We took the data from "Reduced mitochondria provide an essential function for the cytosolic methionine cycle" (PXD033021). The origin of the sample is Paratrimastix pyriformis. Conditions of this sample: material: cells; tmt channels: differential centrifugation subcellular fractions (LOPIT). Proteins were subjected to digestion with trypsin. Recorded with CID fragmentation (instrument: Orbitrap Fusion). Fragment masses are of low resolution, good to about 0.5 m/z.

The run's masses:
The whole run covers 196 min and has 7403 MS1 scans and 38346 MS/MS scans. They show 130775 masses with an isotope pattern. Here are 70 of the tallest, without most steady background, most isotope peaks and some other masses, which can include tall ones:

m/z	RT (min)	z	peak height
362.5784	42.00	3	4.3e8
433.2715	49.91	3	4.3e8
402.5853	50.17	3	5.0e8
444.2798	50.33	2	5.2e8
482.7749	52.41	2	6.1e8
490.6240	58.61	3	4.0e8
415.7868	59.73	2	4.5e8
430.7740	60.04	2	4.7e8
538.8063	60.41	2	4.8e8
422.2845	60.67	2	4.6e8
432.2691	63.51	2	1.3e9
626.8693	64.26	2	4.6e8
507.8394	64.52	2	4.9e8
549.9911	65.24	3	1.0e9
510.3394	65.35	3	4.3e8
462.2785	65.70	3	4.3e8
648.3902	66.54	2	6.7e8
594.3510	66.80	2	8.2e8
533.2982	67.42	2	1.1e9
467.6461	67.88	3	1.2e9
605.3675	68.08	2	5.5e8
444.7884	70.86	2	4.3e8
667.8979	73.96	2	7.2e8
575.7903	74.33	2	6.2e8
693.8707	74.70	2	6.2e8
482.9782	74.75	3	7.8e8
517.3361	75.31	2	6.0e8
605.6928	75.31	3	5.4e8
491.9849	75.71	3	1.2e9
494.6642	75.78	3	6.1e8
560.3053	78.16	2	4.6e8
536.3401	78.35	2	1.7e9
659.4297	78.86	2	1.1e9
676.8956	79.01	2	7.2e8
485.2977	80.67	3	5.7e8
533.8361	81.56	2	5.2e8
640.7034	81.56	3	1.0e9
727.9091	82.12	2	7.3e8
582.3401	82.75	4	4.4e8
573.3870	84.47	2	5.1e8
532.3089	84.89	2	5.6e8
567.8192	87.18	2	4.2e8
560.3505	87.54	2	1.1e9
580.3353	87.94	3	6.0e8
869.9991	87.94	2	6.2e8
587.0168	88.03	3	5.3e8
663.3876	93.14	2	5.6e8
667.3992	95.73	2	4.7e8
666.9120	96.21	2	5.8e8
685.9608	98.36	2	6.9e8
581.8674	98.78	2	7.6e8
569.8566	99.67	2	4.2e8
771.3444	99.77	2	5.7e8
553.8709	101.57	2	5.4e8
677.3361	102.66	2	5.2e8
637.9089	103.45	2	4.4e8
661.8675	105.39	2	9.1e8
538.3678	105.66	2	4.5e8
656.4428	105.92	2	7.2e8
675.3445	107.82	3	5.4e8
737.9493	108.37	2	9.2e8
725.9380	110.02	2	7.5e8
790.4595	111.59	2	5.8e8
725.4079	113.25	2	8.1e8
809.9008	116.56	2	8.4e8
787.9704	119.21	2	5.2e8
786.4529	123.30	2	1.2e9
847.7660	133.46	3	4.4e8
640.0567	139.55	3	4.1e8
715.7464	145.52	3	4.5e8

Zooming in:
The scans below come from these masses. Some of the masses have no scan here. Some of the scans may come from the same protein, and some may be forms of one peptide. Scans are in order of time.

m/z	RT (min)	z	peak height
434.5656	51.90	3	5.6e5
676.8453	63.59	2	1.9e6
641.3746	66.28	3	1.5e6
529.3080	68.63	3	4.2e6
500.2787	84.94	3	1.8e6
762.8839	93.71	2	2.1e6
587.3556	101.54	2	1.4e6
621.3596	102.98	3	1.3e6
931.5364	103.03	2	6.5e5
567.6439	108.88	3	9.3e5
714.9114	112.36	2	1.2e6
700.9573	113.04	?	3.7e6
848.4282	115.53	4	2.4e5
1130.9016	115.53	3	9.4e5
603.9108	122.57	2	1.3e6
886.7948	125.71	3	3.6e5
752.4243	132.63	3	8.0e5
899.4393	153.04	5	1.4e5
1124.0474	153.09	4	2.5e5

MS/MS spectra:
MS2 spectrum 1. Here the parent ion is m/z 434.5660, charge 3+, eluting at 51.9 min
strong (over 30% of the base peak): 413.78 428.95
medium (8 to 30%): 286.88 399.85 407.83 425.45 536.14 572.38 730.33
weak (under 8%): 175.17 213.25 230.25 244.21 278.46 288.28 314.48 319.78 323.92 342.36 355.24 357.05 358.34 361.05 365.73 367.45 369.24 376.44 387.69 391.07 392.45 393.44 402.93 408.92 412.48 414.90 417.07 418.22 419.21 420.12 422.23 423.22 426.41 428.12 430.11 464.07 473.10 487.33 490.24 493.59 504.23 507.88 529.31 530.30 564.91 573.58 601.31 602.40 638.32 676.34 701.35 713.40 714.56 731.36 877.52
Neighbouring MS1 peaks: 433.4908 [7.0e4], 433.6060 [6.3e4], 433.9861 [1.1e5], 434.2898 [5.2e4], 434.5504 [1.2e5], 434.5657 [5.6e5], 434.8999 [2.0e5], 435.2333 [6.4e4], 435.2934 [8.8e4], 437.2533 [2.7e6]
Hits:
  [TMT6plex]-QENEFHLR (0.99)
Source protein: Splicing factor Cactin (PAPYR_9748, A0ABQ8UEU6)
Explained peaks: 175.17 [y1] | 213.25 [y3^2] | 286.88 [y4^2] | 288.28 [y2] | 358.34 [b1] | 425.45 [y3] | 426.41 [y3 isotope] | 428.95 [p-H2O^3] | 487.33 [b2] | 507.88 [b6^2] | 572.38 [y4] | 573.58 [y4 isotope] | 601.31 [b3] | 713.40 [b4-NH3] | 730.33 [b4] | 731.36 [b4 isotope] | 877.52 [b5]

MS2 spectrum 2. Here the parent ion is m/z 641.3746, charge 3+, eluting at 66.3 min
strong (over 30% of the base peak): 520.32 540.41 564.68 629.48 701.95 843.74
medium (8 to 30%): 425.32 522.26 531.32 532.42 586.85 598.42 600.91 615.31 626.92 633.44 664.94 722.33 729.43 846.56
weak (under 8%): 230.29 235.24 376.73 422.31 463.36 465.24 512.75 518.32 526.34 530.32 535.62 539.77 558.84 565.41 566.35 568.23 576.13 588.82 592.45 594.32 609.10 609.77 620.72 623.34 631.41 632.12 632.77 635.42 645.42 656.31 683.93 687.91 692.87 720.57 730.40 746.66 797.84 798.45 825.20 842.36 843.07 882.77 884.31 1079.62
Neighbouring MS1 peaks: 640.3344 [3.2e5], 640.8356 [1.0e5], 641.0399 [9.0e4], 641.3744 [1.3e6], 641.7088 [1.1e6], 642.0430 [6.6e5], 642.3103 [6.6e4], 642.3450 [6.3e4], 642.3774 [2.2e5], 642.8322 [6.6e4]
Hits:
  [Acetyl]-STPHEQK[TMT6plex]PLIGSK[TMT6plex] (0.99)
Source protein: Splicing factor Cactin (PAPYR_9748, A0ABQ8UEU6)
Explained peaks: 422.31 [y6^2] | 463.36 [y2] | 465.24 [b4] | 520.32 [y3] | 531.32 [b7-H2O^2] | 532.42 [y10^3] | 540.41 [b7^2] | 564.68 [y11^3] | 588.82 [b8^2] | 594.32 [b5] | 598.42 [y12^3] | 600.91 [y7^2] | 633.44 [y4] | 645.42 [b9^2] | 664.94 [y8^2] | 701.95 [b10^2] | 722.33 [b6] | 729.43 [y9^2] | 746.66 [y5] | 843.74 [y6] | 846.56 [y11^2] | 1079.62 [b7]

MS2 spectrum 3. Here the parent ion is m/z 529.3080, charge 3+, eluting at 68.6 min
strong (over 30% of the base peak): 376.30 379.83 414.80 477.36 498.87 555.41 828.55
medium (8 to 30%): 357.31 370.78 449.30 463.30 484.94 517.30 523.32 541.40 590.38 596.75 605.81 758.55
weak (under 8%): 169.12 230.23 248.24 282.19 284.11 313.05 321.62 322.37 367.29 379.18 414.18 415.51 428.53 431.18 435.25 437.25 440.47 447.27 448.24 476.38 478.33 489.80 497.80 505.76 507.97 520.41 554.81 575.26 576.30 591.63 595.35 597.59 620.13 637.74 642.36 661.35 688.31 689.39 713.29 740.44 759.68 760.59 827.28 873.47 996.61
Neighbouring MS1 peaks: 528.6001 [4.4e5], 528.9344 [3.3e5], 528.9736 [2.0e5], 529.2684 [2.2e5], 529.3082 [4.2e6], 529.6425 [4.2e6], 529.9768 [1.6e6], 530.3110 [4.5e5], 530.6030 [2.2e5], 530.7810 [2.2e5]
Hits:
  [TMT6plex]-HQFADPALTK[TMT6plex] (0.99)
Source protein: Ribosome production factor 2 homolog (PAPYR_3251, A0ABQ8UQP0)
Explained peaks: 357.31 [b4^2] | 367.29 [b1] | 370.78 [y5-H2O^2] | 376.30 [y1] | 379.83 [y5^2] | 414.80 [b5^2] | 437.25 [y6^2] | 463.30 [b6^2] | 477.36 [y2] | 498.87 [b7^2] | 523.32 [p-H2O^3] | 555.41 [b8^2] | 590.38 [y3] | 596.75 [b9-H2O^2] | 605.81 [b9^2] | 642.36 [b3] | 758.55 [y5] | 759.68 [y5 isotope] | 828.55 [b5] | 873.47 [y6] | 996.61 [b7]

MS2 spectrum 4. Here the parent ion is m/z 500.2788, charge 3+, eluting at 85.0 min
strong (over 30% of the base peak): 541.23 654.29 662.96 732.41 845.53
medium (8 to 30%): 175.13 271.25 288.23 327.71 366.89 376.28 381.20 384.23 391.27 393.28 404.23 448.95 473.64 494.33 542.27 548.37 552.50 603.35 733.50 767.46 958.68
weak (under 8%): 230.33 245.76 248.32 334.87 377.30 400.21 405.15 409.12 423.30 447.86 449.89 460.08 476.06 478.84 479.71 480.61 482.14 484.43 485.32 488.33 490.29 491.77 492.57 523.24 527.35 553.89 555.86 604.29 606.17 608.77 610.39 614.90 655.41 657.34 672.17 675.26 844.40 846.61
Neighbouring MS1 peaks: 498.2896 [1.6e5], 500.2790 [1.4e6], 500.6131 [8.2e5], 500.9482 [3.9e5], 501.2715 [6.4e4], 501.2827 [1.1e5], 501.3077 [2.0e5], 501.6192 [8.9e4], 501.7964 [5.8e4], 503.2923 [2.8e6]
Hits:
  [TMT6plex]-YPIEILHNDR (0.99)
Source protein: A-factor-processing enzyme (PAPYR_3799, A0ABQ8ULK8)
Explained peaks: 175.13 [y1] | 271.25 [y4^2] | 327.71 [y5^2] | 366.89 [b4^2] | 384.23 [y6^2] | 393.28 [b1] | 404.23 [y3] | 405.15 [y3 isotope] | 423.30 [b5^2] | 448.95 [y7^2] | 490.29 [b2] | 494.33 [p-H2O^3] | 523.24 [y4-H2O] | 541.23 [y4] | 542.27 [y4 isotope] | 548.37 [b7^2] | 553.89 [y9^2] | 603.35 [b3] | 604.29 [b3 isotope] | 654.29 [y5] | 655.41 [y5 isotope] | 662.96 [b9^2] | 732.41 [b4] | 733.50 [b4 isotope] | 767.46 [y6] | 845.53 [b5] | 846.61 [b5 isotope] | 958.68 [b6]

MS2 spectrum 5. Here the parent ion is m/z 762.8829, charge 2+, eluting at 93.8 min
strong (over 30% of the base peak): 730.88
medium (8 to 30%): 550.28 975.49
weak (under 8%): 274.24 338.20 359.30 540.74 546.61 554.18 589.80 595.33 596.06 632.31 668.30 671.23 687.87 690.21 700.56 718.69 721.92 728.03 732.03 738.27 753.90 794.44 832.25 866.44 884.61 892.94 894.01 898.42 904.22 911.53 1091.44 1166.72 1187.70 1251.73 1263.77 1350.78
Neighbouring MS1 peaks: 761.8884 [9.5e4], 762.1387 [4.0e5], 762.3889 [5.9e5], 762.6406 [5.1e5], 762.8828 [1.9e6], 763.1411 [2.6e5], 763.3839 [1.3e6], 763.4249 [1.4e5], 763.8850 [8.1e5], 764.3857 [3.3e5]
Hits:
  [TMT6plex]-EM[Oxidation]GPSIDFEVR (0.90)
Source protein: Ribosome production factor 2 homolog (PAPYR_3251, A0ABQ8UQP0)
Explained peaks: 274.24 [y2] | 550.28 [y4] | 632.31 [a4] | 753.90 [p-H2O^2] | 975.49 [b7] | 1251.73 [b9]

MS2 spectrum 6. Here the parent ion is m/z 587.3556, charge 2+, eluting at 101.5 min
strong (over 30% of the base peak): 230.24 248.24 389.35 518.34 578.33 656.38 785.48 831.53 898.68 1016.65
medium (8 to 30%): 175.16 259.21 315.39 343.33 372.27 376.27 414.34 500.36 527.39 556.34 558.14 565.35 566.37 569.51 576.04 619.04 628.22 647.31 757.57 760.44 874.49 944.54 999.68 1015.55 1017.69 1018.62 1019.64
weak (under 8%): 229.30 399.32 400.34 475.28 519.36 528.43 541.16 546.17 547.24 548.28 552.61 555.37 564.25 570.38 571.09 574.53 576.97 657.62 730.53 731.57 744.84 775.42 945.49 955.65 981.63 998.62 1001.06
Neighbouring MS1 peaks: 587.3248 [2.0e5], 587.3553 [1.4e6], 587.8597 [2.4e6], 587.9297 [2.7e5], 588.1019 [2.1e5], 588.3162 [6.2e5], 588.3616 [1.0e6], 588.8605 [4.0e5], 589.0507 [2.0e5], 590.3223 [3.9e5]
Hits:
  [TMT6plex]-LALEELTR (0.99)
Source protein: Ubiquitin-like domain-containing protein (PAPYR_1231, A0ABQ8UVD6)
Explained peaks: 175.16 [y1] | 259.21 [y2-NH3] | 315.39 [a1 or y5-H2O^2] | 343.33 [b1] | 372.27 [y3-NH3] | 389.35 [y3] | 414.34 [b2] | 500.36 [y4-H2O] | 518.34 [y4] | 519.36 [y4 isotope] | 527.39 [b3] | 528.43 [b3 isotope] | 578.33 [p-H2O^2] | 647.31 [y5] | 656.38 [b4] | 760.44 [y6] | 785.48 [b5] | 831.53 [y7] | 898.68 [b6] | 981.63 [b7-H2O] | 999.68 [b7]

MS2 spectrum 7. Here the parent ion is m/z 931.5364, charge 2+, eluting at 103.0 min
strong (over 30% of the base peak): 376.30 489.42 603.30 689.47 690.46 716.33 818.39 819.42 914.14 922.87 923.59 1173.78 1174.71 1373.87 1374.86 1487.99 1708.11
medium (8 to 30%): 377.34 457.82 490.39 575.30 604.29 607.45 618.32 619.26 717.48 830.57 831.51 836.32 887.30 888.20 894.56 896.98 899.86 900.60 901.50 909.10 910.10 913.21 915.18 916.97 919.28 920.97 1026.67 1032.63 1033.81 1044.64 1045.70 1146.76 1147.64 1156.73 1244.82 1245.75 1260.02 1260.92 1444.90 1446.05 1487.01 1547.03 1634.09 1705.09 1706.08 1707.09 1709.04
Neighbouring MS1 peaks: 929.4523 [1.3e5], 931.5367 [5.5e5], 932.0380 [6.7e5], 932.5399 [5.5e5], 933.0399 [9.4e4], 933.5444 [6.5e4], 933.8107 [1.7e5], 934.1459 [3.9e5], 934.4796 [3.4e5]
Hits:
  [TMT6plex]-STGQLNTLEAEIK[TMT6plex] (0.99)
Source protein: Splicing factor Cactin (PAPYR_9748, A0ABQ8UEU6)
Explained peaks: 376.30 [y1] | 377.34 [y1 isotope] | 489.42 [y2] | 490.39 [y2 isotope] | 575.30 [a4] | 603.30 [b4] | 604.29 [b4 isotope] | 618.32 [y3] | 619.26 [y3 isotope] | 689.47 [y4] | 716.33 [b5] | 717.48 [b5 isotope] | 818.39 [y5] | 830.57 [b6] | 922.87 [p-H2O^2] | 1026.67 [b8-H2O] | 1032.63 [y7] | 1033.81 [y7 isotope] | 1044.64 [b8] | 1045.70 [b8 isotope] | 1146.76 [y8] | 1156.73 [b9-NH3] | 1173.78 [b9] | 1244.82 [b10] | 1373.87 [b11] | 1444.90 [y11] | 1487.01 [b12]

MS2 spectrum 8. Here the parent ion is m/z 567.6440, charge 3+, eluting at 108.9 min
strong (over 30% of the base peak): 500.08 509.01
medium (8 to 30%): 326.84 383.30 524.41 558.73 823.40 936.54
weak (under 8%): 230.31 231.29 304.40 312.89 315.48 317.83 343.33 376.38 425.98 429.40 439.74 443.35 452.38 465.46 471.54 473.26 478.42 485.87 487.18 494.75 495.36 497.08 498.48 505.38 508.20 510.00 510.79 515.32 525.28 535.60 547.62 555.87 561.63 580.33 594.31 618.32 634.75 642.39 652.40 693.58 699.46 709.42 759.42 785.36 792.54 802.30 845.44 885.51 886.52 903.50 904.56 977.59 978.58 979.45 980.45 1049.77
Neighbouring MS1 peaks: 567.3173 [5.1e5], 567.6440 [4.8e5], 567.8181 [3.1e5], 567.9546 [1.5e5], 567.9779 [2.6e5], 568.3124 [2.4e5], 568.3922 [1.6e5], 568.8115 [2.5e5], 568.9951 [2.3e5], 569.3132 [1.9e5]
Hits:
  [TMT6plex]-ALTHILNEFEER (0.99)
Source protein: Ubiquitin-like domain-containing protein (PAPYR_1231, A0ABQ8UVD6)
Explained peaks: 326.84 [b4^2] | 383.30 [b5^2] | 439.74 [b6^2] | 497.08 [b7^2] | 515.32 [b3] | 652.40 [b4] | 699.46 [b10^2] | 823.40 [y6] | 936.54 [y7]

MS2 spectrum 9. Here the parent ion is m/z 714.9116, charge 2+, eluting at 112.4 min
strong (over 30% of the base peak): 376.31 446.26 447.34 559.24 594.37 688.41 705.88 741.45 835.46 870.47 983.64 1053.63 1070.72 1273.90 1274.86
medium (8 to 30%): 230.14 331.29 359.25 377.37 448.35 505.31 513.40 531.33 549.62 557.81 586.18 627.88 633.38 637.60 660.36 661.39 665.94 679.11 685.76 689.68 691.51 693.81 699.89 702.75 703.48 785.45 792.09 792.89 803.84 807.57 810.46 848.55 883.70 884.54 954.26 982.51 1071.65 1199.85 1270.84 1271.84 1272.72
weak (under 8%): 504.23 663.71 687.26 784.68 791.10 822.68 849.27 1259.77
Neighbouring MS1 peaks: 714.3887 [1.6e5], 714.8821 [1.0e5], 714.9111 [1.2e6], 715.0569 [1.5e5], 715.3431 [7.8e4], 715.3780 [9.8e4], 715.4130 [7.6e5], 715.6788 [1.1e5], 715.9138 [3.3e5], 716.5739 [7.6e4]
Hits:
  [TMT6plex]-ESLEFFAK[TMT6plex] (0.99)
Source protein: Ribosome production factor 2 homolog (PAPYR_3251, A0ABQ8UQP0)
Explained peaks: 331.29 [a1] | 359.25 [b1] | 376.31 [y1] | 377.37 [y1 isotope] | 446.26 [b2] | 447.34 [y2] | 448.35 [y2 isotope] | 531.33 [a3] | 559.24 [b3] | 594.37 [y3] | 660.36 [a4] | 688.41 [b4] | 705.88 [p-H2O^2] | 741.45 [y4] | 835.46 [b5] | 870.47 [y5] | 982.51 [b6] | 983.64 [y6] | 1053.63 [b7] | 1070.72 [y7] | 1071.65 [y7 isotope]

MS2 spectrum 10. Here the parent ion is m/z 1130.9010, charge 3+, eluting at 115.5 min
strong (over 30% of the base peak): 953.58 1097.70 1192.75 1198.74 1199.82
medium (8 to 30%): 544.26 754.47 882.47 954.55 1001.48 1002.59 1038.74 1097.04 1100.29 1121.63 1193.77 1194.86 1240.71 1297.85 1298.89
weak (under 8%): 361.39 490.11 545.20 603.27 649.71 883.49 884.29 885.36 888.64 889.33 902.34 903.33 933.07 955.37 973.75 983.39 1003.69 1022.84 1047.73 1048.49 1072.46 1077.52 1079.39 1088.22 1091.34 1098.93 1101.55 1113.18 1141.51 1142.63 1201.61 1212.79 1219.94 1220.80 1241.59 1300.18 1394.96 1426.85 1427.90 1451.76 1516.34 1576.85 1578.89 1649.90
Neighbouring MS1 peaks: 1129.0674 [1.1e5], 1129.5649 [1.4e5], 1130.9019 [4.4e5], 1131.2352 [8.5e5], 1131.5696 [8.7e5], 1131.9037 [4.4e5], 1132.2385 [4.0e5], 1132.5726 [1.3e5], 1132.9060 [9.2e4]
Hits:
  [TMT6plex]-QGEPIQAPAAPGTEAESTEVPVNDAVLEDAR (0.99)
Source protein: Splicing factor Cactin (PAPYR_9748, A0ABQ8UEU6)
Explained peaks: 361.39 [y3] | 490.11 [y4] | 544.26 [b3] | 545.20 [b3 isotope] | 603.27 [y5] | 754.47 [b5] | 882.47 [b6] | 883.49 [b6 isotope] | 888.64 [y8] | 953.58 [b7] | 954.55 [b7 isotope] | 1038.74 [b19-H2O^2] | 1047.73 [b19^2] | 1088.22 [b20-H2O^2] | 1097.04 [b20^2] | 1100.29 [y21^2] | 1101.55 [y10] | 1121.63 [b9] | 1192.75 [b10] | 1193.77 [b10 isotope] | 1198.74 [y11] | 1199.82 [y11 isotope] | 1219.94 [y24^2] | 1297.85 [y12] | 1298.89 [y12 isotope] | 1394.96 [b26^2] | 1426.85 [y13] | 1427.90 [y13 isotope] | 1576.85 [b14]

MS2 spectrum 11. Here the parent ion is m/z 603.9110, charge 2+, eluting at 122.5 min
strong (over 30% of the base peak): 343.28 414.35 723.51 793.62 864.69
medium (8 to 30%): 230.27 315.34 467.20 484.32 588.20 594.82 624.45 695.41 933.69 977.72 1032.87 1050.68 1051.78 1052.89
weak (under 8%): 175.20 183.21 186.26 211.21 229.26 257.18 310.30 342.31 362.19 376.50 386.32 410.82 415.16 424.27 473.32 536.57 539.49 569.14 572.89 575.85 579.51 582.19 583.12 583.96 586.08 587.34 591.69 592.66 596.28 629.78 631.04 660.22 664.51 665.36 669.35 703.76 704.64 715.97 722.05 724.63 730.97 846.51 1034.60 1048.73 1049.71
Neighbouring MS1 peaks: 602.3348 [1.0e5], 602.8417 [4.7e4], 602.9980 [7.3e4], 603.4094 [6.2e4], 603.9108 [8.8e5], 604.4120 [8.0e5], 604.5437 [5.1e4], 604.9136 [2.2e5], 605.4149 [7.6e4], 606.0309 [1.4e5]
Hits:
  [TMT6plex]-LAPLVPLVR (0.99)
Source protein: A-factor-processing enzyme (PAPYR_3799, A0ABQ8ULK8)
Explained peaks: 175.20 [y1] | 257.18 [y2-NH3] | 315.34 [a1] | 343.28 [b1] | 386.32 [a2] | 414.35 [b2] | 415.16 [b2 isotope] | 484.32 [y4] | 594.82 [p-H2O^2] | 624.45 [b4] | 723.51 [b5] | 724.63 [b5 isotope] | 793.62 [y7] | 864.69 [y8] | 933.69 [b7] | 1032.87 [b8]

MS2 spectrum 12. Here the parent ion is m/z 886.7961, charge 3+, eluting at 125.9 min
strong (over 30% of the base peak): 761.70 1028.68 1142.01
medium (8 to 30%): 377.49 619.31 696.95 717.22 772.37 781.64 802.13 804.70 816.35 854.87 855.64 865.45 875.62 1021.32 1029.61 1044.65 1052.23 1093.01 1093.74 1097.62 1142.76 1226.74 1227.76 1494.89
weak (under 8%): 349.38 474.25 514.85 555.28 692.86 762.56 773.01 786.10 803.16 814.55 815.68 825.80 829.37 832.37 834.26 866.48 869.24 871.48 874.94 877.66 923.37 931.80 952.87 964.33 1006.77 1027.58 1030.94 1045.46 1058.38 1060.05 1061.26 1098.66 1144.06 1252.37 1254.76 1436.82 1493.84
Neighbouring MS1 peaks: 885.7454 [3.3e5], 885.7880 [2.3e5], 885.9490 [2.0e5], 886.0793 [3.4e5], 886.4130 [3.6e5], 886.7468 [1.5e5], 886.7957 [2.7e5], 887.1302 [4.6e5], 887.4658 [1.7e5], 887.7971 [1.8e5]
Hits:
  [TMT6plex]-FPPPPGC[Carbamidomethyl]DEPLGHPQALPLFSR (0.98)
Source protein: A-factor-processing enzyme (PAPYR_3799, A0ABQ8ULK8)
Explained peaks: 349.38 [a1] | 377.49 [b1] | 474.25 [b2] | 514.85 [y9^2] | 619.31 [y5] | 696.95 [y19^3] | 717.22 [y13^2] | 761.70 [y21^3] | 781.64 [y14^2] | 816.35 [b13^2] | 855.64 [b14-H2O^2] | 931.80 [y8] | 1028.68 [y9] | 1029.61 [y9 isotope] | 1044.65 [y19^2] | 1093.01 [y20^2] | 1097.62 [b8] | 1098.66 [b8 isotope] | 1142.01 [y21^2] | 1226.74 [b9] | 1436.82 [b11] | 1493.84 [b12]

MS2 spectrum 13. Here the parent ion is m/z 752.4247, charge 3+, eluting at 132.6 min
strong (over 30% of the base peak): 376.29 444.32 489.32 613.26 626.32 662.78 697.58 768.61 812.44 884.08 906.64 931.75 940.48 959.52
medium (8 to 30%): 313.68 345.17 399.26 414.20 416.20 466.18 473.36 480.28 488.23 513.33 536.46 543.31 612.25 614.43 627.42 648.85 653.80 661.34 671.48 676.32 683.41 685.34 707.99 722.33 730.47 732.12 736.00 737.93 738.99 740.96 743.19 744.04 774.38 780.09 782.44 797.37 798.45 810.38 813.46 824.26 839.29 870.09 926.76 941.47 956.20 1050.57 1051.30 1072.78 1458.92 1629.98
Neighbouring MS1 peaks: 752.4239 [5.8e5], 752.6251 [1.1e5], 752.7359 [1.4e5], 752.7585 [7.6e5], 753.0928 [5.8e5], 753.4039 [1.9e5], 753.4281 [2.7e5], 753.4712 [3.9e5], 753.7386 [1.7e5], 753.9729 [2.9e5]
Hits: unknown

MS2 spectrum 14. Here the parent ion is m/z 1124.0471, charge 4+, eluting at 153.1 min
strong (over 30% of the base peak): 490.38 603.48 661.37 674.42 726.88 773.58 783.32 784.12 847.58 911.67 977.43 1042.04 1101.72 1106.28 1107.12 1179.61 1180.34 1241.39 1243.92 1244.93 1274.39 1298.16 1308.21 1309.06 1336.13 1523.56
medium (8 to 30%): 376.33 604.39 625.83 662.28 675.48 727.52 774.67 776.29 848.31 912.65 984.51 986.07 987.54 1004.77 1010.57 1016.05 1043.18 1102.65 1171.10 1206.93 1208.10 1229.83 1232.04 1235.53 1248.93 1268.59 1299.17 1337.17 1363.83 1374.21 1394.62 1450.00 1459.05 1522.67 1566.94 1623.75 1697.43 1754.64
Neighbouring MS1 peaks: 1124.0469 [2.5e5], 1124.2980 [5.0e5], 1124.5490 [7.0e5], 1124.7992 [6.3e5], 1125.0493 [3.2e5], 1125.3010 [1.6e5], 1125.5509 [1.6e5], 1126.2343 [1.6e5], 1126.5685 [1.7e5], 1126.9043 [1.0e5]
Hits:
  [TMT6plex]-TTPAGDLVHEAMLQQMEEFQEGDQESNFNDVVALNK[TMT6plex] (0.99)
Source protein: Splicing factor Cactin (PAPYR_9748, A0ABQ8UEU6)
Explained peaks: 376.33 [y1] | 490.38 [y2] | 603.48 [y3] | 604.39 [y3 isotope] | 625.83 [b10^2] | 661.37 [b11^2] | 674.42 [y4] | 675.48 [y4 isotope] | 726.88 [b12^2] | 773.58 [y5] | 774.67 [y5 isotope] | 847.58 [b14^2] | 911.67 [b15^2 or y14^2] | 984.51 [b8] | 987.54 [y7] | 1004.77 [y16^2] | 1101.72 [y8] | 1102.65 [y8 isotope] | 1106.28 [b18^2] | 1179.61 [b19^2] | 1206.93 [y19^2] | 1241.39 [y30^3] | 1243.92 [b20^2] | 1248.93 [y9] | 1308.21 [b21^2] | 1394.62 [b23^2] | 1522.67 [b25^2]

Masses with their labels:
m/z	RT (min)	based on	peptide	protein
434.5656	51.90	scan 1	[TMT6plex]-QENEFHLR	Splicing factor Cactin (A0ABQ8UEU6)
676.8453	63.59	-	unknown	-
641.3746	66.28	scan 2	[Acetyl]-STPHEQK[TMT6plex]PLIGSK[TMT6plex]	Splicing factor Cactin (A0ABQ8UEU6)
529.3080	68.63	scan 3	[TMT6plex]-HQFADPALTK[TMT6plex]	Ribosome production factor 2 homolog (A0ABQ8UQP0)
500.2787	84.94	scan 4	[TMT6plex]-YPIEILHNDR	A-factor-processing enzyme (A0ABQ8ULK8)
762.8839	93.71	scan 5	[TMT6plex]-EM[Oxidation]GPSIDFEVR	Ribosome production factor 2 homolog (A0ABQ8UQP0)
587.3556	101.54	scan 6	[TMT6plex]-LALEELTR	Ubiquitin-like domain-containing protein (A0ABQ8UVD6)
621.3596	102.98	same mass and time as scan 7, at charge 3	[TMT6plex]-STGQLNTLEAEIK[TMT6plex]	Splicing factor Cactin (A0ABQ8UEU6)
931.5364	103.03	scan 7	[TMT6plex]-STGQLNTLEAEIK[TMT6plex]	Splicing factor Cactin (A0ABQ8UEU6)
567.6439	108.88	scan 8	[TMT6plex]-ALTHILNEFEER	Ubiquitin-like domain-containing protein (A0ABQ8UVD6)
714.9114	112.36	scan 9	[TMT6plex]-ESLEFFAK[TMT6plex]	Ribosome production factor 2 homolog (A0ABQ8UQP0)
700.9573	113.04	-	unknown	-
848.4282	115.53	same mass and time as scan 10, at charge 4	[TMT6plex]-QGEPIQAPAAPGTEAESTEVPVNDAVLEDAR	Splicing factor Cactin (A0ABQ8UEU6)
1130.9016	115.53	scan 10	[TMT6plex]-QGEPIQAPAAPGTEAESTEVPVNDAVLEDAR	Splicing factor Cactin (A0ABQ8UEU6)
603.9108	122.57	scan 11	[TMT6plex]-LAPLVPLVR	A-factor-processing enzyme (A0ABQ8ULK8)
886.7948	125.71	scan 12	[TMT6plex]-FPPPPGC[Carbamidomethyl]DEPLGHPQALPLFSR	A-factor-processing enzyme (A0ABQ8ULK8)
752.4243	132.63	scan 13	unknown	-
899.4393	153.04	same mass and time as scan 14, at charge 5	[TMT6plex]-TTPAGDLVHEAMLQQMEEFQEGDQESNFNDVVALNK[TMT6plex]	Splicing factor Cactin (A0ABQ8UEU6)
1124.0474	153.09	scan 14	[TMT6plex]-TTPAGDLVHEAMLQQMEEFQEGDQESNFNDVVALNK[TMT6plex]	Splicing factor Cactin (A0ABQ8UEU6)

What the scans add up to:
- Scans 1, 2, 7, 10 and 14: 5 peptides of Splicing factor Cactin (PAPYR_9748, A0ABQ8UEU6). These scans cover residues 2-14, 139-146, 271-301, 308-320 and 470-505 of its 633 residues.
- Scans 3, 5 and 9: 3 peptides of Ribosome production factor 2 homolog (PAPYR_3251, A0ABQ8UQP0). These scans cover residues 87-94, 253-263 and 265-274 of its 431 residues.
- Scans 4, 11 and 12: 3 peptides of A-factor-processing enzyme (PAPYR_3799, A0ABQ8ULK8). These scans cover residues 309-330, 683-691 and 823-832 of its 1407 residues.
- Scans 6 and 8: 2 peptides of Ubiquitin-like domain-containing protein (PAPYR_1231, A0ABQ8UVD6). These scans cover residues 313-324 and 398-405 of its 1202 residues.